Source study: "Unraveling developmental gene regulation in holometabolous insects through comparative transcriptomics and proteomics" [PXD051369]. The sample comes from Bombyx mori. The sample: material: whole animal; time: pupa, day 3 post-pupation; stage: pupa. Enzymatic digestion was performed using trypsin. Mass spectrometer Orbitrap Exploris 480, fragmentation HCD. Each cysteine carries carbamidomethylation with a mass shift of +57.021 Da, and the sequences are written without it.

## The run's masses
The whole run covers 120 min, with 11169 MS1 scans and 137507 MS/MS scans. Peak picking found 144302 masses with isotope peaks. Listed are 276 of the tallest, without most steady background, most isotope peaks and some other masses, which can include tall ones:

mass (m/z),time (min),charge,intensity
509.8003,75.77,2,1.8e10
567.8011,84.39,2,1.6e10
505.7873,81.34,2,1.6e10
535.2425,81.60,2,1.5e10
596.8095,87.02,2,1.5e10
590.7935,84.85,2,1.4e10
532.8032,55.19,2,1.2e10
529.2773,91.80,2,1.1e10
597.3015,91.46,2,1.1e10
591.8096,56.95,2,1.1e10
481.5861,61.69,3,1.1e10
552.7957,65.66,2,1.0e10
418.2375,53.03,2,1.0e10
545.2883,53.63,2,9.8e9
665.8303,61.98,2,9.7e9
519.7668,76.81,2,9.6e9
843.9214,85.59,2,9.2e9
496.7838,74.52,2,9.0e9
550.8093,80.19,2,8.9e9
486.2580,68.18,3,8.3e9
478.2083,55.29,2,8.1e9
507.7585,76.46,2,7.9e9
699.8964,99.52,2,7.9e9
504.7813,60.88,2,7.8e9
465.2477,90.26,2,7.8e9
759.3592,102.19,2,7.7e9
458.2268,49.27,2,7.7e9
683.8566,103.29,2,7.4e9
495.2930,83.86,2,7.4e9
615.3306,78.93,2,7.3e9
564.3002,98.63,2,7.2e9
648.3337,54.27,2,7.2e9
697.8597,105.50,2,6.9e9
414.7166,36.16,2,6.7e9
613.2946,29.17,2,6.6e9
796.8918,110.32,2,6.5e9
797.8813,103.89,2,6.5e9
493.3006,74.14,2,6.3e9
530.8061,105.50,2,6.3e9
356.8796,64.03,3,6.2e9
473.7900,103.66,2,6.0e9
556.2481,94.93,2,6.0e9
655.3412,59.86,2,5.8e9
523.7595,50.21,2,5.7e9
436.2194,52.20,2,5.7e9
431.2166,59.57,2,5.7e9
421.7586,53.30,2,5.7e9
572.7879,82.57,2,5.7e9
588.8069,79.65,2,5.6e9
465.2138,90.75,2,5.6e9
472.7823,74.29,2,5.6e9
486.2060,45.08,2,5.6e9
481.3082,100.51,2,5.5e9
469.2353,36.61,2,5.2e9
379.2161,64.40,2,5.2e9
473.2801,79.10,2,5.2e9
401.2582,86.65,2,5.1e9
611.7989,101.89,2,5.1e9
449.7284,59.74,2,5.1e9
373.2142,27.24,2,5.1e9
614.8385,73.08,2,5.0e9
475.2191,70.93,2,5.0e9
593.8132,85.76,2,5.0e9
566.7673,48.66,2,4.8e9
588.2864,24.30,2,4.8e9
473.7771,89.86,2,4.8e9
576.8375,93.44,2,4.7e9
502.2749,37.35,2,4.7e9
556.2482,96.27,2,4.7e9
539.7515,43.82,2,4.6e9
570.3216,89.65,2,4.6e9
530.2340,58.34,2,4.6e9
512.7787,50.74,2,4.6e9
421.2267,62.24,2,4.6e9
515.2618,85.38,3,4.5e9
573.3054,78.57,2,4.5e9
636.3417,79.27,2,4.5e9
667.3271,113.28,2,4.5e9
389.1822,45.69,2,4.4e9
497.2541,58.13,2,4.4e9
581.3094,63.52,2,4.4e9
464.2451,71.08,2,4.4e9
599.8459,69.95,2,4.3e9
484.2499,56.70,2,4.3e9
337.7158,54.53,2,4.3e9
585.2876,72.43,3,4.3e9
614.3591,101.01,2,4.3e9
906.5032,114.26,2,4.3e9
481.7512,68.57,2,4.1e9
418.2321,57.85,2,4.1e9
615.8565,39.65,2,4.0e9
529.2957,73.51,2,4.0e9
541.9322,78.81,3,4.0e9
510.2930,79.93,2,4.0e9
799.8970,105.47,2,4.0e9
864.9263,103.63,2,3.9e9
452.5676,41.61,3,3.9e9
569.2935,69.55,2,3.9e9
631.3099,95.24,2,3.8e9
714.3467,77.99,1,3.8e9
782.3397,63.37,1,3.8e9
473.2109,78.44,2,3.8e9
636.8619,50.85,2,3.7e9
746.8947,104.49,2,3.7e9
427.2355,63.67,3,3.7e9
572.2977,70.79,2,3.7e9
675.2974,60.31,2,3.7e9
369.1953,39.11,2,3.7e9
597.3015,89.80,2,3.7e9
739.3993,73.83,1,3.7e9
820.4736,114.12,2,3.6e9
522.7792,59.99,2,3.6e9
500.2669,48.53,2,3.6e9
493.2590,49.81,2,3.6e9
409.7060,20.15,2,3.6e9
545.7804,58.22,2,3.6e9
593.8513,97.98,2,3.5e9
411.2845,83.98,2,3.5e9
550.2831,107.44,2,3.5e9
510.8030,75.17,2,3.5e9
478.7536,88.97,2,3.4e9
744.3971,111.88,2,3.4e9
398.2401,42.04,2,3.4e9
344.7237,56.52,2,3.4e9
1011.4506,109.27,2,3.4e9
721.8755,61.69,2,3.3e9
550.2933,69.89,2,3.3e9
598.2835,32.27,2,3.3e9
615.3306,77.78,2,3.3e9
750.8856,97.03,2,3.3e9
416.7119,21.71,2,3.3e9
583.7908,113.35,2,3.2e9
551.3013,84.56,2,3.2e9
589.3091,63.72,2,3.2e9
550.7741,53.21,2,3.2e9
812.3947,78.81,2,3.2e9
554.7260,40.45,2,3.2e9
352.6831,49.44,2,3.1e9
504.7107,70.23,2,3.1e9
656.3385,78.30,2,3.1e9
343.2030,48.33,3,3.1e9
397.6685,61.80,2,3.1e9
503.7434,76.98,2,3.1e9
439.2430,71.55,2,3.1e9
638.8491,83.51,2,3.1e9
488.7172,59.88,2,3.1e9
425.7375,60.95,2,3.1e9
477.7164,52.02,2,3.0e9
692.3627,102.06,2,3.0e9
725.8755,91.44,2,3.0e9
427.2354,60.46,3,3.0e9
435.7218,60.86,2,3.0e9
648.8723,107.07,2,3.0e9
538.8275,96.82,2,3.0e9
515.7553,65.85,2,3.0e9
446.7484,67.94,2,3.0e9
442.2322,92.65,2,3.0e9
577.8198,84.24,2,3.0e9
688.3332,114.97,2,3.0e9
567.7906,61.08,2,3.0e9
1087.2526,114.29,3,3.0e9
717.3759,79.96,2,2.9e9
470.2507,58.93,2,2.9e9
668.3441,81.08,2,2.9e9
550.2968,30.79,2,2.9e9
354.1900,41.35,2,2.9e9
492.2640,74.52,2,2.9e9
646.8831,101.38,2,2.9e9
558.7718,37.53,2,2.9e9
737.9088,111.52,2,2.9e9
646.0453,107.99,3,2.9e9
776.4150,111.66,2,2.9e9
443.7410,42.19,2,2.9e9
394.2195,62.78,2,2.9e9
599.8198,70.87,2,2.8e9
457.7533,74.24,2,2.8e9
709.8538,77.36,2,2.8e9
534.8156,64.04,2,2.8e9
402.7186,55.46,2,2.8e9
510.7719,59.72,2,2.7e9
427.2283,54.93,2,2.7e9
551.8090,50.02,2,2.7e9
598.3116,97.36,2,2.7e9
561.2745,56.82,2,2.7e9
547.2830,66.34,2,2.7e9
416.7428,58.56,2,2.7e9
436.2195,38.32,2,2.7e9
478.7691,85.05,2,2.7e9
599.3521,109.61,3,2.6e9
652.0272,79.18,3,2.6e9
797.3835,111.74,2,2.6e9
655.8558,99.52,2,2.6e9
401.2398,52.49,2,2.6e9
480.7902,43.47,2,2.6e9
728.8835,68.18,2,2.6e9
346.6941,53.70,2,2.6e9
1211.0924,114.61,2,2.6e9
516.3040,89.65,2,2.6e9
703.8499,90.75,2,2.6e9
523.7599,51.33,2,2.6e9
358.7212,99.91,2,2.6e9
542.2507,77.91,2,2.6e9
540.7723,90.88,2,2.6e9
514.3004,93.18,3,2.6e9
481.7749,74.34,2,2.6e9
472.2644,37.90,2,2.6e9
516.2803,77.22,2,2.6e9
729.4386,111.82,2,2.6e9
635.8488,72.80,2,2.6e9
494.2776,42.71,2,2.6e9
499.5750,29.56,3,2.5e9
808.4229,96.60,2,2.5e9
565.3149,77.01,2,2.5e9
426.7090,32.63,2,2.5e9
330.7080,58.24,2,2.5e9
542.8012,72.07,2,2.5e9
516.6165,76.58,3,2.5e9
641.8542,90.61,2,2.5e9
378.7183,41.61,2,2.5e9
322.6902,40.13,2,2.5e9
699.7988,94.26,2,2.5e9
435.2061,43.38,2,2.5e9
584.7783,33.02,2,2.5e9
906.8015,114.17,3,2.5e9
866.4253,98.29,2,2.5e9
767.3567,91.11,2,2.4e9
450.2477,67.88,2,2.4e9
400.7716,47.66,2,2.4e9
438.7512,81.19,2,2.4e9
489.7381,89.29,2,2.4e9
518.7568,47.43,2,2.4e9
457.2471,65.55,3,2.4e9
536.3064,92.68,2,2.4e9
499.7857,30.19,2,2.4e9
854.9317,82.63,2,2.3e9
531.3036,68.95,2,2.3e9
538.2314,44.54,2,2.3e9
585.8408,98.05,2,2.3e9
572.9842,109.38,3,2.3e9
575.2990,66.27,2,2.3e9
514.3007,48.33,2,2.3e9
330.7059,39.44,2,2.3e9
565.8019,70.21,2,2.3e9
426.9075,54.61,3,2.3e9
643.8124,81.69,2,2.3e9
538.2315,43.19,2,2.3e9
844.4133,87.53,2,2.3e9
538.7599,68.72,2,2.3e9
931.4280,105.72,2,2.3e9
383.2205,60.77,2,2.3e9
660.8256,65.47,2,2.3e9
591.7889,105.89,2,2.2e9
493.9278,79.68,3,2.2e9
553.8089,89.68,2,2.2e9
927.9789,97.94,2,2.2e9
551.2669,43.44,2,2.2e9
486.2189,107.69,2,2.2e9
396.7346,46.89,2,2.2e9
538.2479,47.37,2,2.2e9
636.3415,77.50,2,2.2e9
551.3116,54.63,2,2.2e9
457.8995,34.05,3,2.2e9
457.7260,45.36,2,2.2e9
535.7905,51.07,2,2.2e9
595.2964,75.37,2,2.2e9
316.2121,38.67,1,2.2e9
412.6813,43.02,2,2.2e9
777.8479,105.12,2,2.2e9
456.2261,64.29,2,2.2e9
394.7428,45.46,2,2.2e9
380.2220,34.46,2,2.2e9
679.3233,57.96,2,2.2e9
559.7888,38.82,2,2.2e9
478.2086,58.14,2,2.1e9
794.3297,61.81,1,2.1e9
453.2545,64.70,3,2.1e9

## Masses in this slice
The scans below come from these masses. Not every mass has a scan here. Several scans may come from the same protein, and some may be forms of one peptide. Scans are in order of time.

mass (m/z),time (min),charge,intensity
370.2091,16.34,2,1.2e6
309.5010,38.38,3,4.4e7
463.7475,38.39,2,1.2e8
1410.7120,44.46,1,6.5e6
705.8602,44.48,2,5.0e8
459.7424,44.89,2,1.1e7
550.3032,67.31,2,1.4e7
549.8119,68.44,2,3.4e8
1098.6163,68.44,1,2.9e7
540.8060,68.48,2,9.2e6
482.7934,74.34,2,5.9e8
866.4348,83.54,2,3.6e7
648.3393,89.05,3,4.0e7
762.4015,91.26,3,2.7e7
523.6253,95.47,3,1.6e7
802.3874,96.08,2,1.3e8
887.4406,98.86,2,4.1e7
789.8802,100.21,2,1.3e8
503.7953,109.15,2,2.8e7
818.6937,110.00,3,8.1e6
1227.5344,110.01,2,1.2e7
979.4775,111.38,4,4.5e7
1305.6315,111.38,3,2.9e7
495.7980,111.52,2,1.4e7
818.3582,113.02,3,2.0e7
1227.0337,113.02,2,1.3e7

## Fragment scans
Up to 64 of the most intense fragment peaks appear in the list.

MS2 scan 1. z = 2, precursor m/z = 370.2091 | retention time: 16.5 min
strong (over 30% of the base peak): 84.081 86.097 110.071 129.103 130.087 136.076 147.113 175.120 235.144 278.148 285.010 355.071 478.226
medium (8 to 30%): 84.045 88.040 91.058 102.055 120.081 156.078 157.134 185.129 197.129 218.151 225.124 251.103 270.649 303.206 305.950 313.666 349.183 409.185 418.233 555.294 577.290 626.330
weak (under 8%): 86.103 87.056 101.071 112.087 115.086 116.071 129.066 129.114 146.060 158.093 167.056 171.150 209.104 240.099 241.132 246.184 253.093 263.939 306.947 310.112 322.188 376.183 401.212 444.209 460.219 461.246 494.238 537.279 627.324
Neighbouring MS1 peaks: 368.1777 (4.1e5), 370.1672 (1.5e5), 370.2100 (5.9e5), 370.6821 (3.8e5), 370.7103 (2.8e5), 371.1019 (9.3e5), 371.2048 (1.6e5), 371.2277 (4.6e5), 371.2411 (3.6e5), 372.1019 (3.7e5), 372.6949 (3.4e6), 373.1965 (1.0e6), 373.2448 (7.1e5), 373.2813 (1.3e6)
Peak assignments: [(147.11, "y1 +K"), (246.18, "y2 +V"), (303.21, "y3 +G"), (418.23, "y4 +N(+0.98)"), (555.29, "y5 +H"), (278.15, "y5^2"), (626.33, "y6 +A"), (313.67, "y6^2"), (185.13, "b2 +LA"), (322.19, "b3 +H"), (494.24, "b5 +N(+0.98)G"), (129.10, "y1-H2O"), (130.09, "y1-NH3"), (157.13, "a2"), (409.19, "int. HN(+0.98)GV"), (84.08, "imm. K-NH3"), (86.10, "imm. L/I"), (110.07, "imm. H")]
Proposed peptide: LAHN(+0.98)GVK [very strong]
Source protein: Peptidase M20 dimerisation domain-containing protein (A0A8R2APB7)

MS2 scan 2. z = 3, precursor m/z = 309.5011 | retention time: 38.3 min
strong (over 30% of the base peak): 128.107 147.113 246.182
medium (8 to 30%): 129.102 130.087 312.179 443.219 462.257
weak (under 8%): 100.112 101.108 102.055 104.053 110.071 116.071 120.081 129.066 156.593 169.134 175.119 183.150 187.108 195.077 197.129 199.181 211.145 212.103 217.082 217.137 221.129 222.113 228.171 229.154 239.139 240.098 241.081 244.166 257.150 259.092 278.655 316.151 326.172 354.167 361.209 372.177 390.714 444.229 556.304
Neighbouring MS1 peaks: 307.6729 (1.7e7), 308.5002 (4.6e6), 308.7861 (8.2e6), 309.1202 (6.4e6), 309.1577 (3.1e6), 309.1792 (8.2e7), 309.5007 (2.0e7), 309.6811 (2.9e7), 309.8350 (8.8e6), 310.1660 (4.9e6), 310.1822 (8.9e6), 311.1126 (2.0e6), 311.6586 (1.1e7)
Peak assignments: [(175.12, "y1 +R"), (312.18, "y2 +H"), (156.59, "y2^2"), (443.22, "y3 +M"), (222.11, "y3^2"), (556.30, "y4 +L"), (278.66, "y4^2"), (390.71, "y6-NH3^2"), (240.10, "b2-H2O"), (241.08, "b2-NH3"), (354.17, "b3-NH3"), (102.06, "a1"), (104.05, "imm. M"), (110.07, "imm. H")]
Proposed peptide: EQLLMHR [very strong]
Source protein: Peptidase M20 dimerisation domain-containing protein (A0A8R2APB7)

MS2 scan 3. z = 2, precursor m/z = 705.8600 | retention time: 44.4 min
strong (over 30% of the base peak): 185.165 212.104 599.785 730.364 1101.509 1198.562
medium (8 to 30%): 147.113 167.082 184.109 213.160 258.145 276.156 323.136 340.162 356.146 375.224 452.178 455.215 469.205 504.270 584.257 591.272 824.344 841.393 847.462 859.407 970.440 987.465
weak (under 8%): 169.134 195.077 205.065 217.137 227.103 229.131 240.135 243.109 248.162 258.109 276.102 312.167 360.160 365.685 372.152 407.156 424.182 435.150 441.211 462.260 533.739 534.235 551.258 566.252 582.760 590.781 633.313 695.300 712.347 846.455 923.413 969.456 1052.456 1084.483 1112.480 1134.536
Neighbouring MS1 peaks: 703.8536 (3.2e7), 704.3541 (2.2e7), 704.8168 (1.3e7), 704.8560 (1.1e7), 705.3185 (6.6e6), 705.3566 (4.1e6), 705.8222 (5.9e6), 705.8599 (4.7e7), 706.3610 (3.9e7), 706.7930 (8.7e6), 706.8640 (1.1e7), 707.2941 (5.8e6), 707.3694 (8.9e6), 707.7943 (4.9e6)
Peak assignments: [(147.11, "y1 +K"), (276.16, "y2 +E"), (375.22, "y3 +V"), (504.27, "y4 +E"), (633.31, "y5 +E"), (730.36, "y6 +P"), (365.69, "y6^2"), (859.41, "y7 +E"), (987.47, "y8 +Q"), (1101.51, "y9 +N"), (551.26, "y9^2"), (1198.56, "y10 +P"), (599.79, "y10^2"), (213.16, "b2 +LV"), (258.15, "y2-H2O"), (712.35, "y6-H2O"), (841.39, "y7-H2O"), (969.46, "y8-H2O"), (970.44, "y8-NH3"), (1084.48, "y9-NH3"), (590.78, "y10-H2O^2"), (591.27, "y10-NH3^2"), (185.17, "a2"), (184.11, "int. PN-CO"), (212.10, "int. PN"), (227.10, "int. EP"), (243.11, "int. NQ"), (258.11, "int. QE"), (340.16, "int. PNQ"), (356.15, "int. EPE"), (372.15, "int. NQE"), (455.22, "int. PEEV"), (469.21, "int. PNQE"), (584.26, "int. PEEVE"), (695.30, "int. PNQEPE")]
Proposed peptide: LVPNQEPEEVEK [very strong]
Source protein: Peptidase M20 dimerisation domain-containing protein (A0A8R2APB7)

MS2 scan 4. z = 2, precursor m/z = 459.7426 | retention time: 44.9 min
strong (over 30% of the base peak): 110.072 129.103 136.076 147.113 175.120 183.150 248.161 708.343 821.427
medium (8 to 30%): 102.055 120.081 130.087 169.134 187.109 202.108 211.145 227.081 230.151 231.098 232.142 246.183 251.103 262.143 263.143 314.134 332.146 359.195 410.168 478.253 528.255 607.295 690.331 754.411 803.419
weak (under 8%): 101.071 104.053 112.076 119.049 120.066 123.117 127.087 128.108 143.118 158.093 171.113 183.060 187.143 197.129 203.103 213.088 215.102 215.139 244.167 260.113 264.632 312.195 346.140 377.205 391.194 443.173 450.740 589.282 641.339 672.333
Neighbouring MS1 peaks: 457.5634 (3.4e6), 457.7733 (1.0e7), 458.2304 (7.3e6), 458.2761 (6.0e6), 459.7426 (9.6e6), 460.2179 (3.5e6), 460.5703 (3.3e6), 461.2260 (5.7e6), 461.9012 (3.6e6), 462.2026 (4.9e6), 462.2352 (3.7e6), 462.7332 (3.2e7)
Peak assignments: [(147.11, "y1 +K"), (248.16, "y2 +T"), (377.21, "y3 +E"), (478.25, "y4 +T"), (607.30, "y5 +E"), (708.34, "y6 +T"), (821.43, "y7 +L"), (211.15, "b2 +PL"), (312.20, "b3 +T"), (129.10, "y1-H2O"), (130.09, "y1-NH3"), (230.15, "y2-H2O"), (359.20, "y3-H2O"), (589.28, "y5-H2O"), (690.33, "y6-H2O"), (803.42, "y7-H2O"), (183.15, "a2"), (450.74, "p-H2O^2"), (187.14, "int. LT-CO"), (197.13, "int. LT-H2O"), (203.10, "int. TE-CO"), (213.09, "int. TE-H2O"), (215.14, "int. LT"), (231.10, "int. TE"), (314.13, "int. TET-H2O"), (332.15, "int. TET"), (102.06, "imm. E")]
Proposed peptide: PLTETETK [very strong]
Source protein: Peptidase M20 dimerisation domain-containing protein (A0A8R2APB7)

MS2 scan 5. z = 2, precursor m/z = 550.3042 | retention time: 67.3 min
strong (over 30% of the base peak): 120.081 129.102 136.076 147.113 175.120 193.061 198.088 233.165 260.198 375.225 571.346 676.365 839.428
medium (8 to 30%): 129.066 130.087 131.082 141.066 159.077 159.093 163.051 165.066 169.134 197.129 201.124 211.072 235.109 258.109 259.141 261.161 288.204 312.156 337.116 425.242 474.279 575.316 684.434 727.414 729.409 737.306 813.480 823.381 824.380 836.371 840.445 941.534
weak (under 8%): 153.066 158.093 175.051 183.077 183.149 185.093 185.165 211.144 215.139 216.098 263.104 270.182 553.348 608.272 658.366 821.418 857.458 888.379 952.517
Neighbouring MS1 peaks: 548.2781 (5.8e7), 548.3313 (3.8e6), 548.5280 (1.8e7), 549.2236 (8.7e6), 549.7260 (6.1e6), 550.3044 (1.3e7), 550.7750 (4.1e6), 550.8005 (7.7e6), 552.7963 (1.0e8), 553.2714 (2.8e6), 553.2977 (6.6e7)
Peak assignments: [(147.11, "y1 +K"), (260.20, "y2 +L"), (375.23, "y3 +N(+0.98)"), (571.35, "y5 +PV"), (684.43, "y6 +L"), (813.48, "y7 +E"), (941.53, "y9 +GA"), (159.08, "b2 +GT"), (216.10, "b3 +G"), (129.10, "y1-H2O"), (130.09, "y1-NH3"), (141.07, "b2-H2O"), (198.09, "b3-H2O"), (823.38, "b9-NH3"), (131.08, "a2"), (258.11, "int. GAE"), (312.16, "int. PVN(+0.98)"), (425.24, "int. LPVN(+0.98)")]
Proposed peptide: GTGAELPVN(+0.98)LK [very strong]
Source protein: Peptidase M20 dimerisation domain-containing protein (A0A8R2APB7)

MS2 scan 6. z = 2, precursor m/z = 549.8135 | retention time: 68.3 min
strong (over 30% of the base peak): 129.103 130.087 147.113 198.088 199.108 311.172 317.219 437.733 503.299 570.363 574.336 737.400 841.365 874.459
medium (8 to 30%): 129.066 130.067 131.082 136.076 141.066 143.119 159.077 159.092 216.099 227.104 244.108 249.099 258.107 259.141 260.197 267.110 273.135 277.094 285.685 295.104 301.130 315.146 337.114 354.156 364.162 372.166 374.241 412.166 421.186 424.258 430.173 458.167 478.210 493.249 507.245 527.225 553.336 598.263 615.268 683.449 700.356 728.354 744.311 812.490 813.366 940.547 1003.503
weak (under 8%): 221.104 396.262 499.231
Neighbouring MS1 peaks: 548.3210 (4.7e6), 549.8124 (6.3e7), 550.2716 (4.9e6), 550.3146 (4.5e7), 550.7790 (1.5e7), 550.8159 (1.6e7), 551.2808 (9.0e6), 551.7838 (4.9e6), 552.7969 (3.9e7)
Compared with scan 5, the neutral mass is about 0.98 Da lighter. The peaks in common include scan 5's b2, b3, y1 and y2. Moved by the same mass: that scan's y3 to 374.24, y5 to 570.36, y6 to 683.45, y7 to 812.49, y9 to 940.55.
Peak assignments: [(147.11, "y1 +K"), (260.20, "y2 +L"), (374.24, "y3 +N"), (570.36, "y5 +PV"), (285.69, "y5^2"), (683.45, "y6 +L"), (812.49, "y7 +E"), (940.55, "y9 +GA"), (159.08, "b2 +GT"), (216.10, "b3 +G"), (129.10, "y1-H2O"), (130.09, "y1-NH3"), (553.34, "y5-NH3"), (141.07, "b2-H2O"), (198.09, "b3-H2O"), (131.08, "a2"), (258.11, "int. GAE"), (311.17, "int. PVN"), (424.26, "int. LPVN")]
Proposed peptide: GTGAELPVNLK [very strong]
Source protein: Peptidase M20 dimerisation domain-containing protein (A0A8R2APB7)

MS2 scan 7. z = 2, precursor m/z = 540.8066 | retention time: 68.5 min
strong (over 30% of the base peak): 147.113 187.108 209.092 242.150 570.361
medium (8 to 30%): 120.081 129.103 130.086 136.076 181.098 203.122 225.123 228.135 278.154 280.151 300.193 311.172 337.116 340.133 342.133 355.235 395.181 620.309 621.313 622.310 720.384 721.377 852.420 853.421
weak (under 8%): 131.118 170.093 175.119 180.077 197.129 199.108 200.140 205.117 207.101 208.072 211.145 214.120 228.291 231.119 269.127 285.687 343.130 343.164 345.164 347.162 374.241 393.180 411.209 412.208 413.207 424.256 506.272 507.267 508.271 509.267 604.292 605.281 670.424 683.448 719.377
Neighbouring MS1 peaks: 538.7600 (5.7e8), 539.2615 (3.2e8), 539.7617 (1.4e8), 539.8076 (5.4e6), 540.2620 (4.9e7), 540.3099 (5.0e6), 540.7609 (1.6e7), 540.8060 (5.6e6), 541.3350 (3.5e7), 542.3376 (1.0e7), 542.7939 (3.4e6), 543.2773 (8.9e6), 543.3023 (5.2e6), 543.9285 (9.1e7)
Peak assignments: [(147.11, "y1 +K"), (374.24, "y3 +NL"), (570.36, "y5 +PV"), (285.69, "y5^2"), (683.45, "y6 +L"), (269.13, "b4"), (129.10, "y1-H2O"), (130.09, "y1-NH3"), (180.08, "b3-H2O"), (170.09, "a3")]
Proposed peptide: GT(-18.01)GAELPVNLK [weak]
Source protein: Peptidase M20 dimerisation domain-containing protein (A0A8R2APB7), if the peptide is right

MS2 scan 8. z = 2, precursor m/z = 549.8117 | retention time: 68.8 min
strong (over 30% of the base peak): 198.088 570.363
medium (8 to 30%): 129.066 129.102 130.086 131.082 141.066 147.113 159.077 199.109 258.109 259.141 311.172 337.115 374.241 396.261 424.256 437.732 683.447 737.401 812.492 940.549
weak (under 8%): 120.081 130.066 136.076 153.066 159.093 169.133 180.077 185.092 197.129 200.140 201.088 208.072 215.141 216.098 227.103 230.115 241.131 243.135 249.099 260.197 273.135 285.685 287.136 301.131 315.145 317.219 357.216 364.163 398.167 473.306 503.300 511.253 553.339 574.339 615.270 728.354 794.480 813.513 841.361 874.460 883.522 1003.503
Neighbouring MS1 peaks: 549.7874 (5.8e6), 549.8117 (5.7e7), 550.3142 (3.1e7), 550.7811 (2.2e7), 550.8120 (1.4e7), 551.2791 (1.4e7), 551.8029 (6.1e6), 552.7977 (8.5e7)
The same precursor as scan 6. Shared peaks include scan 6's y1, y2, y3, y5, y5^2, y6, y7 and y9.
Peak assignments: [(147.11, "y1 +K"), (260.20, "y2 +L"), (374.24, "y3 +N"), (473.31, "y4 +V"), (570.36, "y5 +P"), (285.69, "y5^2"), (683.45, "y6 +L"), (812.49, "y7 +E"), (883.52, "y8 +A"), (940.55, "y9 +G"), (159.08, "b2 +GT"), (216.10, "b3 +G"), (287.14, "b4 +A"), (129.10, "y1-H2O"), (130.09, "y1-NH3"), (357.22, "y3-NH3"), (553.34, "y5-NH3"), (794.48, "y7-H2O"), (141.07, "b2-H2O"), (198.09, "b3-H2O"), (398.17, "b5-H2O"), (511.25, "b6-H2O"), (131.08, "a2"), (259.14, "a4"), (129.07, "int. GA"), (169.13, "int. PV-CO"), (197.13, "int. PV"), (201.09, "int. AE"), (215.14, "int. EL-CO"), (230.12, "int. TGA"), (243.14, "int. EL"), (258.11, "int. GAE"), (311.17, "int. PVN"), (424.26, "int. LPVN")]
Proposed peptide: GTGAELPVNLK [very strong]
Source protein: Peptidase M20 dimerisation domain-containing protein (A0A8R2APB7)

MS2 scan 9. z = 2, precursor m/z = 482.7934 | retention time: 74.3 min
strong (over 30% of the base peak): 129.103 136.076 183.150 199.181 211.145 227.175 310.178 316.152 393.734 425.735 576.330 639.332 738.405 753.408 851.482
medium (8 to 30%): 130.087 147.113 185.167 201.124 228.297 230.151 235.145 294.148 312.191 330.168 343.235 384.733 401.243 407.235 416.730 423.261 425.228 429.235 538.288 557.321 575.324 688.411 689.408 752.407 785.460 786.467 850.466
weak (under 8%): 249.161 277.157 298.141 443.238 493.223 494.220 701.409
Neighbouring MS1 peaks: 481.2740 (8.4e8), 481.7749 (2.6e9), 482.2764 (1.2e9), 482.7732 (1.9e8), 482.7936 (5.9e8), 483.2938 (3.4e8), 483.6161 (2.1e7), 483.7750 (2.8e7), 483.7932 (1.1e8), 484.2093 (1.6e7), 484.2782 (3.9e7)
Peak assignments: [(147.11, "y1 +K"), (310.18, "y2 +Y"), (423.26, "y3 +I"), (538.29, "y4 +D"), (639.33, "y5 +T"), (738.41, "y6 +V"), (851.48, "y7 +L"), (227.18, "b2 +IL"), (129.10, "y1-H2O"), (130.09, "y1-NH3"), (199.18, "a2"), (298.14, "int. VTD-H2O"), (316.15, "int. VTD"), (330.17, "int. TDI"), (429.24, "int. LVTD"), (136.08, "imm. Y")]
Proposed peptide: ILVTDIYK [strong]
Source protein: Peptidase M20 dimerisation domain-containing protein (A0A8R2APB7)

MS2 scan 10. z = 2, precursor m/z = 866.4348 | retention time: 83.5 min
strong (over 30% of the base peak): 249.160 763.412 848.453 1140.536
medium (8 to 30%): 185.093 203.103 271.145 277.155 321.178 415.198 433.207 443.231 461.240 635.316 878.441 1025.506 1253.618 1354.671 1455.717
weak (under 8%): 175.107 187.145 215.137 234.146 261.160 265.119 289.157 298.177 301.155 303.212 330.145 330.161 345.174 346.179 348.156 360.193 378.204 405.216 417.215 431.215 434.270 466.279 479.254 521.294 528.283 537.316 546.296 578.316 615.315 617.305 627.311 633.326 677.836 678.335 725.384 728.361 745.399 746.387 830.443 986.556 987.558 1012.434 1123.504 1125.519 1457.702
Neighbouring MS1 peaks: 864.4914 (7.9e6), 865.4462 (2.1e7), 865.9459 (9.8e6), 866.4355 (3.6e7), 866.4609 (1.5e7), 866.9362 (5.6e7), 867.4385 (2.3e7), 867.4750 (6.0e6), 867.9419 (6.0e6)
Peak assignments: [(303.21, "y2 +RK"), (466.28, "y3 +Y"), (537.32, "y4 +A"), (763.41, "y6 +PE"), (878.44, "y7 +D"), (1025.51, "y8 +F"), (1140.54, "y9 +D"), (1253.62, "y10 +I"), (627.31, "y10^2"), (1354.67, "y11 +T"), (677.84, "y11^2"), (1455.72, "y12 +T"), (728.36, "y12^2"), (277.16, "b2 +LY"), (378.20, "b3 +T"), (479.25, "b4 +T"), (745.40, "y6-H2O"), (746.39, "y6-NH3"), (1123.50, "y9-NH3"), (360.19, "b3-H2O"), (461.24, "b4-H2O"), (249.16, "a2"), (175.11, "int. TT-CO"), (185.09, "int. TT-H2O"), (187.15, "int. TI-CO"), (203.10, "int. TT"), (215.14, "int. TI"), (265.12, "int. YT"), (431.22, "int. TTID"), (617.31, "int. PEAYR"), (678.34, "y11^2 M+1")]
Proposed peptide: LYTTIDFDPEAYRK [very strong]
Source protein: Peptidase M20 dimerisation domain-containing protein (A0A8R2APB7)

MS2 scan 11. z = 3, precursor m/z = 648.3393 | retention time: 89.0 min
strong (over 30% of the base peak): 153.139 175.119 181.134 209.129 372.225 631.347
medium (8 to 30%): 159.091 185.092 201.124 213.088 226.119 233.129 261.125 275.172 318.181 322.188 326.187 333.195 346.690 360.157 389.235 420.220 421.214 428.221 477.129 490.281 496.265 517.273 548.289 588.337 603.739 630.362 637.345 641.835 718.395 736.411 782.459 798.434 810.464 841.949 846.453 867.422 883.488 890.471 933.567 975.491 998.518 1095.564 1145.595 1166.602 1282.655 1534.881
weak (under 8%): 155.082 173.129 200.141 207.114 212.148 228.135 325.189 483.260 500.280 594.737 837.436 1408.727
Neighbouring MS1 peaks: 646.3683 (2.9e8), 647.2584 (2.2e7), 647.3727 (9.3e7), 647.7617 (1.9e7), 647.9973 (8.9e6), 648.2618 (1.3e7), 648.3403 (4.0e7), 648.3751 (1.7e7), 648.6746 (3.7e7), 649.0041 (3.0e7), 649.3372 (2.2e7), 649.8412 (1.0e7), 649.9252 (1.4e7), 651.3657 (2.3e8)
Peak assignments: [(275.17, "y3 +GAK"), (372.23, "y4 +P"), (500.28, "y5 +Q"), (718.40, "y7 +AF"), (846.45, "y9 +GA"), (975.49, "y10 +E"), (1145.60, "y12 +GI"), (1282.66, "y13 +H"), (641.84, "y13^2"), (798.43, "y16^2 +LSL"), (841.95, "y17^2 +S"), (890.47, "y18^2 +P"), (261.13, "b2 +YP"), (428.22, "b8^2"), (201.12, "y2-NH3"), (483.26, "y5-NH3"), (837.44, "b8-H2O"), (233.13, "a2"), (226.12, "int. PGA")]
Proposed peptide: YPSLSLHGIEGAAFQPGAK [very strong]
Source protein: Peptidase M20 dimerisation domain-containing protein (A0A8R2APB7)
Probably co-isolated: KAPDFVFFAPR (2+, m/z 647.85): y1 175.12, b2 200.14, y4 490.28, y5 637.35, y6 736.41, y7 883.49, y8 998.52, y9 1095.56, y10 1166.60

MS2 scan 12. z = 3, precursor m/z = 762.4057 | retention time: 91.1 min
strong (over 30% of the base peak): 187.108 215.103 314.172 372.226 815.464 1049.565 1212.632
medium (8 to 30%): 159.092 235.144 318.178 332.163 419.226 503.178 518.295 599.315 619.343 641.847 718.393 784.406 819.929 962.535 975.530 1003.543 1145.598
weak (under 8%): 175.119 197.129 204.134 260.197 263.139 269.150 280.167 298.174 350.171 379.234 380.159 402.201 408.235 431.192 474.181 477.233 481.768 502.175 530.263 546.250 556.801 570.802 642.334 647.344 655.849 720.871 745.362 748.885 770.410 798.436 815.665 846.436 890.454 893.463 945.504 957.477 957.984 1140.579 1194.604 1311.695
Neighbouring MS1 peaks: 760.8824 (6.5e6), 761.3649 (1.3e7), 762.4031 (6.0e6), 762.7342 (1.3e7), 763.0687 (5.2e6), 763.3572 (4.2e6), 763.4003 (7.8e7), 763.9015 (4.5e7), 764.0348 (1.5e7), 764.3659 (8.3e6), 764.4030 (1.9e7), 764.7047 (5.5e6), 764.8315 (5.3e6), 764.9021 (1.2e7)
Relative to scan 11, this peptide measures about 342.20 Da heavier. Shared peaks include scan 11's y4, y7, y9, y12 and y16^2. Moved by the same mass, divided by the ion's charge: scan 11's b8^2 to 599.32 (b10^2 here).
Peak assignments: [(372.23, "y4"), (647.34, "y6 +FQ"), (718.39, "y7 +A"), (846.44, "y9 +GA"), (1145.60, "y12 +GIE"), (798.44, "y16^2"), (890.45, "b7"), (1003.54, "b8 +L"), (1140.58, "b9 +H"), (570.80, "b9^2"), (599.32, "b10^2 +G"), (655.85, "b11^2 +I"), (748.89, "b13^2 +EG"), (784.41, "b14^2 +A"), (819.93, "b15^2 +A"), (893.46, "b16^2 +F"), (957.48, "b17^2 +Q"), (280.17, "int. PSL-H2O"), (298.17, "int. PSL"), (159.09, "imm. W"), (957.98, "b17^2 M+1")]
Proposed peptide: WRYPSLSLHGIEGAAFQPGAK [strong]
Source protein: Peptidase M20 dimerisation domain-containing protein (A0A8R2APB7)
Probably co-isolated: DVVYSFPVTVTNGK (2+, m/z 763.40): y2 204.13, b2 215.10, b3 314.17, y3 318.18, y4 419.23, b4 477.23, y5 518.30, y6 619.34, y8 815.46, y9 962.54, y10 1049.57, y11 1212.63, y12 1311.70

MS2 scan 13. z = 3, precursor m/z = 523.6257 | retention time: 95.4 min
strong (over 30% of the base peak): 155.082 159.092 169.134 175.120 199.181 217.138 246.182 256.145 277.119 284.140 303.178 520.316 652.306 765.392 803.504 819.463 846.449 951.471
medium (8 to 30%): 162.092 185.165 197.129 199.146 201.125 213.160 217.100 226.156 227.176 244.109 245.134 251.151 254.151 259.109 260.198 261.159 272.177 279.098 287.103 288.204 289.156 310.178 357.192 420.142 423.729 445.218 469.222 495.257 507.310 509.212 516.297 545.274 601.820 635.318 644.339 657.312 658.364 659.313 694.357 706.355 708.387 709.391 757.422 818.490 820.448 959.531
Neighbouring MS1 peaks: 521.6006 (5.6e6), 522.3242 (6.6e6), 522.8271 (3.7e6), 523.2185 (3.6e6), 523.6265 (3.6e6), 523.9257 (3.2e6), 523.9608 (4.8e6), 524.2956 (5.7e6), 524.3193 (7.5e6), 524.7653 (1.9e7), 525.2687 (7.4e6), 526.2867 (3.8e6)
Peak assignments: [(310.18, "y2 +YK"), (495.26, "y4 +NA"), (709.39, "y6 +TI"), (846.45, "y7 +H"), (423.73, "y7^2"), (959.53, "y8 +L"), (601.82, "y10^2 +GW"), (658.36, "y11^2 +L"), (155.08, "b2 +GP"), (254.15, "b3 +V"), (226.16, "a3"), (357.19, "int. LGW"), (159.09, "imm. W")]
Proposed peptide: GPVLGWLHTINAYK [very strong]
Source protein: Peptidase M20 dimerisation domain-containing protein (A0A8R2APB7)

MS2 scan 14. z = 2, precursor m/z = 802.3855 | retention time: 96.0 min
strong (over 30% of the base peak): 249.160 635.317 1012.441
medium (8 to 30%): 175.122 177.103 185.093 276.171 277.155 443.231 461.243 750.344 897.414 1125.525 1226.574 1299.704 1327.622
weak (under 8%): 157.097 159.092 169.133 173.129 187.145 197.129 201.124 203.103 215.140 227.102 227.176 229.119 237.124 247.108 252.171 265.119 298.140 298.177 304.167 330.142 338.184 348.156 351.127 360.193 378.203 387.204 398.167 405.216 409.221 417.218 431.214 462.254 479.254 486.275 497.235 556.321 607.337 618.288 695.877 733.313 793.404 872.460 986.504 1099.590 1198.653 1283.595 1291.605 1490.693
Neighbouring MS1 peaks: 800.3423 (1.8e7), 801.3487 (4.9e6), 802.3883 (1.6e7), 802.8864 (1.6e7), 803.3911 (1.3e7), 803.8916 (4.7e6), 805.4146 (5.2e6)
Relative to scan 10, this peptide measures about 128.10 Da lighter. Recurring here: that scan's b2, b3 and b4. Shifted by that mass: that scan's y3 to 338.18 (y2 here), y4 to 409.22 (y3 here), y6 to 635.32 (y5 here), y7 to 750.34 (y6 here), y8 to 897.41 (y7 here).
Peak assignments: [(175.12, "y1 +R"), (338.18, "y2 +Y"), (409.22, "y3 +A"), (635.32, "y5 +PE"), (750.34, "y6 +D"), (897.41, "y7 +F"), (1012.44, "y8 +D"), (1125.53, "y9 +I"), (1226.57, "y10 +T"), (1327.62, "y11 +T"), (1490.69, "y12 +Y"), (277.16, "b2 +LY"), (378.20, "b3 +T"), (479.25, "b4 +T"), (618.29, "y5-NH3"), (733.31, "y6-NH3"), (360.19, "b3-H2O"), (461.24, "b4-H2O"), (249.16, "a2"), (185.09, "int. TT-H2O"), (187.15, "int. TI-CO"), (197.13, "int. TI-H2O"), (201.12, "int. ID-CO"), (203.10, "int. TT"), (215.14, "int. TI"), (227.10, "int. PE"), (229.12, "int. ID"), (237.12, "int. YT-CO"), (247.11, "int. YT-H2O"), (265.12, "int. YT"), (298.14, "int. PEA"), (431.21, "int. TTID")]
Proposed peptide: LYTTIDFDPEAYR [very strong]
Source protein: Peptidase M20 dimerisation domain-containing protein (A0A8R2APB7)

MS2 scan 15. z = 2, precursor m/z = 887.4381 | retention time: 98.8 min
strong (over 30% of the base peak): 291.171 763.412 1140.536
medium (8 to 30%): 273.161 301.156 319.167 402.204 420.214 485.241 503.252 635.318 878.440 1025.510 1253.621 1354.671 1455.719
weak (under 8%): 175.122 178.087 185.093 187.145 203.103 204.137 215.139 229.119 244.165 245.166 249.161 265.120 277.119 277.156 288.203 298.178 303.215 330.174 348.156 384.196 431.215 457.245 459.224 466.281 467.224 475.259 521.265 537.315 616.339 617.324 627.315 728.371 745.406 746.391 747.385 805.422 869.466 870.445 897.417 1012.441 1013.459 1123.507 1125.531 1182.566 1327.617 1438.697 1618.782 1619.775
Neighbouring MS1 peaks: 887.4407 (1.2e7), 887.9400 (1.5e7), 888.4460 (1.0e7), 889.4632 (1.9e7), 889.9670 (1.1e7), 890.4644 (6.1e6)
Against scan 10, this peptide measures about 42.01 Da heavier. The peaks in common include scan 10's y6, y7, y8, y9, y10, y10^2, y11 and y12. Shifted by that mass: that scan's b2 to 319.17, b3 to 420.21, b4 to 521.27.
Peak assignments: [(303.22, "y2 +RK"), (466.28, "y3 +Y"), (537.32, "y4 +A"), (763.41, "y6 +PE"), (878.44, "y7 +D"), (1025.51, "y8 +F"), (1140.54, "y9 +D"), (1253.62, "y10 +I"), (627.32, "y10^2"), (1354.67, "y11 +T"), (1455.72, "y12 +T"), (1618.78, "y13 +Y"), (319.17, "b2 +(+42.01)-LY"), (420.21, "b3 +T"), (521.27, "b4 +T"), (745.41, "y6-H2O"), (746.39, "y6-NH3"), (431.22, "y7-NH3^2"), (1123.51, "y9-NH3"), (1438.70, "y12-NH3"), (301.16, "b2-H2O"), (402.20, "b3-H2O"), (503.25, "b4-H2O"), (616.34, "b5-H2O"), (291.17, "a2"), (185.09, "int. TT-H2O"), (187.15, "int. TI-CO"), (203.10, "int. TT"), (215.14, "int. TI"), (229.12, "int. ID"), (265.12, "int. YT"), (1619.78, "y13 M+1")]
Proposed peptide: (+42.01)-LYTTIDFDPEAYRK [moderate]
Source protein: Peptidase M20 dimerisation domain-containing protein (A0A8R2APB7), if the peptide is right

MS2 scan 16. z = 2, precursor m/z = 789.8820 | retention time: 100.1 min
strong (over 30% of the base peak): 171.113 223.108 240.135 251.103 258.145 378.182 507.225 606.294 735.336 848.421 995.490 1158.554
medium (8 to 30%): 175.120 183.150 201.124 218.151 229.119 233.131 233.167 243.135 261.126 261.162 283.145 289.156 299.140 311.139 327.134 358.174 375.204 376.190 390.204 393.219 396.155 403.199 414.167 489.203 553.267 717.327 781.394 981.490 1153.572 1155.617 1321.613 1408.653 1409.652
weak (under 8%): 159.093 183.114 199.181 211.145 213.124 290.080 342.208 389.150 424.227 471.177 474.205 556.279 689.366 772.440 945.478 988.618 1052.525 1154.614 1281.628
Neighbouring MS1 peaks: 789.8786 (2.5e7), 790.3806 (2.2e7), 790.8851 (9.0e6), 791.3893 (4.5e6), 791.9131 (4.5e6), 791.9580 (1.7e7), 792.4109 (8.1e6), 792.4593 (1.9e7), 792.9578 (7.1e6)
Peak assignments: [(218.15, "y2 +AK"), (378.18, "y3 +C"), (507.23, "y4 +E"), (606.29, "y5 +V"), (735.34, "y6 +E"), (848.42, "y7 +L"), (995.49, "y8 +F"), (1158.55, "y9 +Y"), (1321.61, "y10 +Y"), (1408.65, "y11 +S"), (171.11, "b2 +GI"), (258.15, "b3 +S"), (201.12, "y2-NH3"), (717.33, "y6-H2O"), (240.14, "b3-H2O"), (403.20, "b4-H2O"), (223.11, "int. SY-CO"), (229.12, "int. EV"), (233.17, "int. FL-CO"), (243.14, "int. LE"), (251.10, "int. SY"), (261.16, "int. FL"), (283.15, "int. YF-CO"), (290.08, "int. EC"), (299.14, "int. YY-CO"), (311.14, "int. YF"), (327.13, "int. YY"), (389.15, "int. VEC"), (390.20, "int. FLE"), (396.16, "int. SYY-H2O"), (414.17, "int. SYY"), (424.23, "int. YFL"), (474.21, "int. YYF"), (553.27, "int. YFLE"), (1409.65, "y11 M+1")]
Proposed peptide: GISYYFLEVECAK [very strong]
Source protein: Peptidase M20 dimerisation domain-containing protein (A0A8R2APB7)

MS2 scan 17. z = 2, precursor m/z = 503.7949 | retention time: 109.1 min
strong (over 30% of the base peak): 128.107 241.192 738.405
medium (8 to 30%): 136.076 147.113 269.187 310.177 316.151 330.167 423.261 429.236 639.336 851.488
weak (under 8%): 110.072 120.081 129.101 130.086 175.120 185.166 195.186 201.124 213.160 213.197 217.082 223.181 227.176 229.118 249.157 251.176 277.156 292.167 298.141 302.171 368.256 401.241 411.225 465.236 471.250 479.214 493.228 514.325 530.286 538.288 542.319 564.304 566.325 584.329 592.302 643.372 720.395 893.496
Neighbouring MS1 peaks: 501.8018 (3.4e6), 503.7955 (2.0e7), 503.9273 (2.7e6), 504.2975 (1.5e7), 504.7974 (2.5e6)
Relative to scan 9, the neutral mass is about 42.00 Da heavier. Recurring here: scan 9's y1, y2, y3, y4, y5, y6 and y7. Shifted by that mass: scan 9's b2 to 269.19.
Peak assignments: [(147.11, "y1 +K"), (310.18, "y2 +Y"), (423.26, "y3 +I"), (538.29, "y4 +D"), (639.34, "y5 +T"), (738.41, "y6 +V"), (851.49, "y7 +L"), (269.19, "b2 +(+42.01)-IL"), (368.26, "b3 +V"), (584.33, "b5 +TD"), (130.09, "y1-NH3"), (292.17, "y2-H2O"), (720.40, "y6-H2O"), (251.18, "b2-H2O"), (566.33, "b5-H2O"), (128.11, "a1"), (241.19, "a2"), (185.17, "int. LV-CO"), (201.12, "int. VT"), (213.16, "int. LV"), (217.08, "int. TD"), (229.12, "int. DI"), (277.16, "int. IY"), (298.14, "int. VTD-H2O"), (316.15, "int. VTD"), (330.17, "int. TDI"), (429.24, "int. LVTD"), (493.23, "int. TDIY"), (136.08, "imm. Y")]
Proposed peptide: (+42.01)-ILVTDIYK [moderate]
Source protein: Peptidase M20 dimerisation domain-containing protein (A0A8R2APB7), if the peptide is right

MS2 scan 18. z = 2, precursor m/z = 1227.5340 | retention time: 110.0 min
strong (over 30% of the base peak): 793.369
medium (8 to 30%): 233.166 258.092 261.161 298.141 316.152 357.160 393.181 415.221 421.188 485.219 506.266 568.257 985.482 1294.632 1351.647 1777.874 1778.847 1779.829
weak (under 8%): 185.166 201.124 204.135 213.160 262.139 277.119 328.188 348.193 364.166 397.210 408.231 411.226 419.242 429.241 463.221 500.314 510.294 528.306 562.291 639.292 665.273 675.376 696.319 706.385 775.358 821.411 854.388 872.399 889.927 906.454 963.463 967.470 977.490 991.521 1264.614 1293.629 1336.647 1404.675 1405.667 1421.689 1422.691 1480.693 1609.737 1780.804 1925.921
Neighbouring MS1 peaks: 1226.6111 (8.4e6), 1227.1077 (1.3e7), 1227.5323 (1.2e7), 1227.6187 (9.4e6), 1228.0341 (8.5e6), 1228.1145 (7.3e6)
Peak assignments: [(262.14, "y2 +DK"), (393.18, "y3 +M"), (506.27, "y4 +L"), (706.39, "y6 +SL"), (821.41, "y7 +D"), (991.52, "y9 +GL"), (1264.61, "y12 +GSE"), (1351.65, "y13 +S"), (1480.69, "y14 +E"), (1609.74, "y15 +E"), (261.16, "b2 +FI"), (408.23, "b3 +F"), (233.17, "a2")]
Proposed peptide: FIFECM(+15.99)EESGSEGLDSLLMDK as its M+1 isotope [very strong]
Source protein: Peptidase M20 dimerisation domain-containing protein (A0A8R2APB7)

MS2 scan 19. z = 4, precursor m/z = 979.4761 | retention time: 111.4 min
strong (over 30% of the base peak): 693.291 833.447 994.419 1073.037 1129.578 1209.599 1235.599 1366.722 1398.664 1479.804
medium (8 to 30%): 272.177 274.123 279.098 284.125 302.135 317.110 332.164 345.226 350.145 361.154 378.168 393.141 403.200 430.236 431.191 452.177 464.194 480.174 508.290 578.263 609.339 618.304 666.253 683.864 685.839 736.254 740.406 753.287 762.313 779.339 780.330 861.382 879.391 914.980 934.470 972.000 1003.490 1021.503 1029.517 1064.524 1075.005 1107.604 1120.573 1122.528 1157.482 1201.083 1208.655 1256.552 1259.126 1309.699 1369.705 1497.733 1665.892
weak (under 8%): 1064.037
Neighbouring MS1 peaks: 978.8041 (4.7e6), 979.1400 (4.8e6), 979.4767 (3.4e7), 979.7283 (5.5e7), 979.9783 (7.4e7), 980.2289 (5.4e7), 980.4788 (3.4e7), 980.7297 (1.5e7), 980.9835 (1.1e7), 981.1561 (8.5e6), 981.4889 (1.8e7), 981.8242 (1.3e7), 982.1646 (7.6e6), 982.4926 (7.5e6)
Peak assignments: [(345.23, "y3 +GLR"), (508.29, "y4 +Y"), (609.34, "y5 +T"), (1107.60, "y9"), (1208.66, "y10 +T"), (1309.70, "y11 +T"), (1366.72, "y12 +G"), (683.86, "y12^2"), (1479.80, "y13 +L"), (740.41, "y13^2"), (1665.89, "y14 +W"), (833.45, "y14^2"), (914.98, "y15^2 +Y"), (972.00, "y16^2 +N"), (1029.52, "y17^2 +D"), (1073.04, "y18^2 +S"), (1129.58, "y19^2 +I"), (1209.60, "y20^2 +C"), (1259.13, "y21^2 +V"), (934.47, "b8"), (1021.50, "b9 +S"), (1120.57, "b10 +V"), (1235.60, "b11 +D"), (618.30, "b11^2"), (1398.66, "b12 +Y"), (1497.73, "b13 +V"), (1064.52, "y18-NH3^2"), (1201.08, "y20-NH3^2"), (1003.49, "b9-H2O"), (274.12, "int. CI"), (279.10, "int. DY"), (284.13, "int. PEG"), (302.14, "int. DSV"), (317.11, "int. SDN"), (361.15, "int. CIS"), (378.17, "int. VDY"), (393.14, "int. DNY"), (464.19, "int. NYW"), (480.17, "int. SDNY"), (578.26, "int. PEGFF"), (693.29, "int. PEGFFD")]
Proposed peptide: LKPEGFFDSVDYVCISDNYWLGTTKPCITYGLR [very strong]
Source protein: Peptidase M20 dimerisation domain-containing protein (A0A8R2APB7)

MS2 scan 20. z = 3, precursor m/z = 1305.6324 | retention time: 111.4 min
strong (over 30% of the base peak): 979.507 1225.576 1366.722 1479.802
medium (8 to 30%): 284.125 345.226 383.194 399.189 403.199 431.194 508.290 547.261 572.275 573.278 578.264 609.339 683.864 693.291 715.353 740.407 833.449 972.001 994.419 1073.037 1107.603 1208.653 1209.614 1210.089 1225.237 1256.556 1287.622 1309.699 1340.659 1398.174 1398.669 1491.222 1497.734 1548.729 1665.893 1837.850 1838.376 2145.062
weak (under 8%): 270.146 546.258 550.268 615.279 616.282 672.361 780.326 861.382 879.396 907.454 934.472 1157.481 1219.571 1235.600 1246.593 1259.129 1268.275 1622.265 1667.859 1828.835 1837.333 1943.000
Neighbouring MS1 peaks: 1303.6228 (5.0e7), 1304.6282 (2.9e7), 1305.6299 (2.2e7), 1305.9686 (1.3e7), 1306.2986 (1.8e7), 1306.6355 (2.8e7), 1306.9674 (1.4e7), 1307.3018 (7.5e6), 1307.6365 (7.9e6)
The same neutral mass as scan 19, at another charge and at about the same time. Recurring here: scan 19's y12^2, y13, y13^2, y14, y14^2, y16^2, y18^2 and y21^2.
Peak assignments: [(345.23, "y3 +GLR"), (508.29, "y4 +Y"), (609.34, "y5 +T"), (979.51, "y8 +PCI"), (1107.60, "y9 +K"), (1208.65, "y10 +T"), (1309.70, "y11 +T"), (1366.72, "y12 +G"), (683.86, "y12^2"), (1479.80, "y13 +L"), (740.41, "y13^2"), (1665.89, "y14 +W"), (833.45, "y14^2"), (1943.00, "y16 +NY"), (972.00, "y16^2"), (2145.06, "y18 +SD"), (1073.04, "y18^2"), (1259.13, "y21^2 +VCI"), (1340.66, "y22^2 +Y"), (1398.17, "y23^2 +D"), (1491.22, "y25^2 +SV"), (1548.73, "y26^2 +D"), (1622.27, "y27^2 +F"), (1225.24, "y31^3"), (934.47, "b8"), (1235.60, "b11 +SVD"), (1398.67, "b12 +Y"), (1497.73, "b13 +V"), (1828.84, "y31-NH3^2"), (284.13, "int. PEG"), (431.19, "int. PEGF"), (578.26, "int. PEGFF"), (693.29, "int. PEGFFD"), (1225.58, "y31^3 M+1")]
Proposed peptide: LKPEGFFDSVDYVCISDNYWLGTTKPCITYGLR [very strong]
Source protein: Peptidase M20 dimerisation domain-containing protein (A0A8R2APB7)

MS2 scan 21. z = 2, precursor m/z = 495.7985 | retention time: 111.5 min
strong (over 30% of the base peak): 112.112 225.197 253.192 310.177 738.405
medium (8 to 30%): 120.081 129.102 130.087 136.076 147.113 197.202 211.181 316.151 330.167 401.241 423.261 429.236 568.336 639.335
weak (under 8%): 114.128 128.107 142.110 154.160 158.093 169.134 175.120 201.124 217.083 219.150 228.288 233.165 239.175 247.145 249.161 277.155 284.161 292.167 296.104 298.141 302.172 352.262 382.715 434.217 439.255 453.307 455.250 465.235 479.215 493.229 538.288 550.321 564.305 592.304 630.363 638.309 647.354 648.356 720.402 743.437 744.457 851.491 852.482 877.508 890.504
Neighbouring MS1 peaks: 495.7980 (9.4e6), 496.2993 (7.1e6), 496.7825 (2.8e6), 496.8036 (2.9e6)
Compared with scan 9, this peptide measures about 26.01 Da heavier. Shared peaks include scan 9's y1, y2, y3, y4, y5, y6 and y7. Moved by the same mass: scan 9's b2 to 253.19.
Peak assignments: [(147.11, "y1 +K"), (310.18, "y2 +Y"), (423.26, "y3 +I"), (538.29, "y4 +D"), (639.34, "y5 +T"), (738.41, "y6 +V"), (851.49, "y7 +L"), (253.19, "b2 +(+26.02)-IL"), (352.26, "b3 +V"), (453.31, "b4 +T"), (568.34, "b5 +D"), (129.10, "y1-H2O"), (130.09, "y1-NH3"), (292.17, "y2-H2O"), (550.32, "b5-H2O"), (112.11, "a1"), (225.20, "a2"), (201.12, "int. VT"), (217.08, "int. TD"), (249.16, "int. IY-CO"), (277.16, "int. IY"), (298.14, "int. VTD-H2O"), (316.15, "int. VTD"), (330.17, "int. TDI"), (429.24, "int. LVTD"), (493.23, "int. TDIY"), (136.08, "imm. Y")]
Proposed peptide: (+26.02)-ILVTDIYK [moderate]
Source protein: Peptidase M20 dimerisation domain-containing protein (A0A8R2APB7), if the peptide is right

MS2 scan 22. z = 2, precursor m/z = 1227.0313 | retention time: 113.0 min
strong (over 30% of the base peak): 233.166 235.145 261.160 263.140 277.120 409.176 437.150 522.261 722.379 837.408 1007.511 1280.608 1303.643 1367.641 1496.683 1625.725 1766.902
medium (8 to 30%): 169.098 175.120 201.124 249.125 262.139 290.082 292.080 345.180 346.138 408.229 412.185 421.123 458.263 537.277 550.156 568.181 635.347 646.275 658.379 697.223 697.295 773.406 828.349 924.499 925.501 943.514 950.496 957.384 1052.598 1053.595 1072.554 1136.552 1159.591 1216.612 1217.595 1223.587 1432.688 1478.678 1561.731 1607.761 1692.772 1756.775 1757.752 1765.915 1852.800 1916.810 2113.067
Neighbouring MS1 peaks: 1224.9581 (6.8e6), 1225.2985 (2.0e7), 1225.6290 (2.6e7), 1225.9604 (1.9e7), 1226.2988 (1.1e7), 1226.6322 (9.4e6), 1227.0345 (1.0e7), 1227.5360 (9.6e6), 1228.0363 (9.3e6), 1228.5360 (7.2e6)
Peak assignments: [(262.14, "y2 +DK"), (409.18, "y3 +M(+15.99)"), (522.26, "y4 +L"), (635.35, "y5 +L"), (722.38, "y6 +S"), (837.41, "y7 +D"), (950.50, "y8 +L"), (1007.51, "y9 +G"), (1136.55, "y10 +E"), (1223.59, "y11 +S"), (1280.61, "y12 +G"), (1367.64, "y13 +S"), (1496.68, "y14 +E"), (1625.73, "y15 +E"), (1756.78, "y16 +M"), (1916.81, "y17 +C"), (261.16, "b2 +FI"), (408.23, "b3 +F"), (537.28, "b4 +E"), (697.30, "b5 +C"), (828.35, "b6 +M"), (957.38, "b7 +E"), (345.18, "y3-CH4SO"), (458.26, "y4-CH4SO"), (658.38, "y6-CH4SO"), (773.41, "y7-CH4SO"), (943.51, "y9-CH4SO"), (1072.55, "y10-CH4SO"), (1159.59, "y11-CH4SO"), (1216.61, "y12-CH4SO"), (1303.64, "y13-CH4SO"), (1432.69, "y14-CH4SO"), (1478.68, "y14-H2O"), (1561.73, "y15-CH4SO"), (1692.77, "y16-CH4SO"), (1852.80, "y17-CH4SO"), (233.17, "a2"), (201.12, "int. SL"), (249.13, "int. FE-CO"), (277.12, "int. FE"), (290.08, "int. EC"), (292.08, "int. CM"), (421.12, "int. ECM"), (437.15, "int. FEC")]
Proposed peptide: FIFECMEESGSEGLDSLLM(+15.99)DK [very strong]
Source protein: Peptidase M20 dimerisation domain-containing protein (A0A8R2APB7)

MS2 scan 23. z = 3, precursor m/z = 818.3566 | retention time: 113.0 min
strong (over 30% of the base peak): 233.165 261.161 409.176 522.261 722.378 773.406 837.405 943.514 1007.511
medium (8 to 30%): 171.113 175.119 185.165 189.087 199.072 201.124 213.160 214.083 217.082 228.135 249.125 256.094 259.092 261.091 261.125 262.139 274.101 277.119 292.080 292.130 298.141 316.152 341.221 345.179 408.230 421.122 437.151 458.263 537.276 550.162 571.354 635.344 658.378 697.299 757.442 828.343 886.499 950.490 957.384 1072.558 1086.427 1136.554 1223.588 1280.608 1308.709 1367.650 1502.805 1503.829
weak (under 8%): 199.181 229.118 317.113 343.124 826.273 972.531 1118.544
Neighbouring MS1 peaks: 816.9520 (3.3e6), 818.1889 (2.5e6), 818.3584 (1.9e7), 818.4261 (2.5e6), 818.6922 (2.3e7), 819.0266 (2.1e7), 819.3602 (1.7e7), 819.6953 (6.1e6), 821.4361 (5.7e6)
Same neutral mass as scan 22, in a different charge state and at about the same time. Recurring here: scan 22's y6, y7, y8, y9, y10, y11, y12 and y13.
Peak assignments: [(262.14, "y2 +DK"), (409.18, "y3 +M(+15.99)"), (522.26, "y4 +L"), (635.34, "y5 +L"), (722.38, "y6 +S"), (837.41, "y7 +D"), (950.49, "y8 +L"), (1007.51, "y9 +G"), (1136.55, "y10 +E"), (1223.59, "y11 +S"), (1280.61, "y12 +G"), (1367.65, "y13 +S"), (261.16, "b2 +FI"), (408.23, "b3 +F"), (537.28, "b4 +E"), (697.30, "b5 +C"), (828.34, "b6 +M"), (957.38, "b7 +E"), (1086.43, "b8 +E"), (345.18, "y3-CH4SO"), (458.26, "y4-CH4SO"), (658.38, "y6-CH4SO"), (773.41, "y7-CH4SO"), (943.51, "y9-CH4SO"), (1072.56, "y10-CH4SO"), (1118.54, "y10-H2O"), (233.17, "a2"), (171.11, "int. GL"), (189.09, "int. ES-CO"), (199.07, "int. ES-H2O"), (201.12, "int. SL"), (217.08, "int. ES"), (229.12, "int. LD"), (249.13, "int. FE-CO"), (259.09, "int. EE"), (261.09, "int. ME"), (261.13, "int. LM(+15.99)"), (277.12, "int. FE"), (292.08, "int. CM"), (298.14, "int. LDS-H2O"), (316.15, "int. LDS"), (421.12, "int. ECM"), (437.15, "int. FEC"), (550.16, "int. ECME")]
Proposed peptide: FIFECMEESGSEGLDSLLM(+15.99)DK [very strong]
Source protein: Peptidase M20 dimerisation domain-containing protein (A0A8R2APB7)

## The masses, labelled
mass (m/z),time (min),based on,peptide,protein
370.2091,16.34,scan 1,LAHN(+0.98)GVK,Peptidase M20 dimerisation domain-containing protein (A0A8R2APB7)
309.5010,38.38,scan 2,EQLLMHR,Peptidase M20 dimerisation domain-containing protein (A0A8R2APB7)
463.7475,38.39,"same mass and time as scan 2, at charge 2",EQLLMHR,Peptidase M20 dimerisation domain-containing protein (A0A8R2APB7)
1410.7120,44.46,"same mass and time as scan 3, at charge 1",LVPNQEPEEVEK,Peptidase M20 dimerisation domain-containing protein (A0A8R2APB7)
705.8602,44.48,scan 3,LVPNQEPEEVEK,Peptidase M20 dimerisation domain-containing protein (A0A8R2APB7)
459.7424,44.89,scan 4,PLTETETK,Peptidase M20 dimerisation domain-containing protein (A0A8R2APB7)
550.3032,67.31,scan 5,GTGAELPVN(+0.98)LK,Peptidase M20 dimerisation domain-containing protein (A0A8R2APB7)
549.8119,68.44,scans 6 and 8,GTGAELPVNLK,Peptidase M20 dimerisation domain-containing protein (A0A8R2APB7)
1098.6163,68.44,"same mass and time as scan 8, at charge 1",GTGAELPVNLK,Peptidase M20 dimerisation domain-containing protein (A0A8R2APB7)
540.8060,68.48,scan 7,GT(-18.01)GAELPVNLK (only a guess),"Peptidase M20 dimerisation domain-containing protein (A0A8R2APB7), if the peptide is right"
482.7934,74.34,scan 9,ILVTDIYK,Peptidase M20 dimerisation domain-containing protein (A0A8R2APB7)
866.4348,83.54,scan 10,LYTTIDFDPEAYRK,Peptidase M20 dimerisation domain-containing protein (A0A8R2APB7)
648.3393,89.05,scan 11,YPSLSLHGIEGAAFQPGAK,Peptidase M20 dimerisation domain-containing protein (A0A8R2APB7)
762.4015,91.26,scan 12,WRYPSLSLHGIEGAAFQPGAK,Peptidase M20 dimerisation domain-containing protein (A0A8R2APB7)
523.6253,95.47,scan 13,GPVLGWLHTINAYK,Peptidase M20 dimerisation domain-containing protein (A0A8R2APB7)
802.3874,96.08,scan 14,LYTTIDFDPEAYR,Peptidase M20 dimerisation domain-containing protein (A0A8R2APB7)
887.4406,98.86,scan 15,(+42.01)-LYTTIDFDPEAYRK (uncertain),"Peptidase M20 dimerisation domain-containing protein (A0A8R2APB7), if the peptide is right"
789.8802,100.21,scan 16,GISYYFLEVECAK,Peptidase M20 dimerisation domain-containing protein (A0A8R2APB7)
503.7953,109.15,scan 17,(+42.01)-ILVTDIYK (uncertain),"Peptidase M20 dimerisation domain-containing protein (A0A8R2APB7), if the peptide is right"
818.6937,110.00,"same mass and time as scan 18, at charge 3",FIFECM(+15.99)EESGSEGLDSLLMDK as its M+1 isotope,Peptidase M20 dimerisation domain-containing protein (A0A8R2APB7)
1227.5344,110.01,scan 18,FIFECM(+15.99)EESGSEGLDSLLMDK as its M+1 isotope,Peptidase M20 dimerisation domain-containing protein (A0A8R2APB7)
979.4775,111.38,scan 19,LKPEGFFDSVDYVCISDNYWLGTTKPCITYGLR,Peptidase M20 dimerisation domain-containing protein (A0A8R2APB7)
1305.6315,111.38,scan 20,LKPEGFFDSVDYVCISDNYWLGTTKPCITYGLR,Peptidase M20 dimerisation domain-containing protein (A0A8R2APB7)
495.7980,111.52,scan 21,(+26.02)-ILVTDIYK (uncertain),"Peptidase M20 dimerisation domain-containing protein (A0A8R2APB7), if the peptide is right"
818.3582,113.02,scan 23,FIFECMEESGSEGLDSLLM(+15.99)DK,Peptidase M20 dimerisation domain-containing protein (A0A8R2APB7)
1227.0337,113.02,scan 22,FIFECMEESGSEGLDSLLM(+15.99)DK,Peptidase M20 dimerisation domain-containing protein (A0A8R2APB7)

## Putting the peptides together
- Scans 1, 2, 3, 4, 5, 6, 8, 9, 10, 11, 12, 13, 14, 16, 18, 19, 20, 22 and 23: 14 peptides of Peptidase M20 dimerisation domain-containing protein (A0A8R2APB7). These scans cover residues 184-275, 308-315, 319-340, 347-381 and 396-407 of its 526 residues. Scans 7, 15, 17 and 21 may belong here too.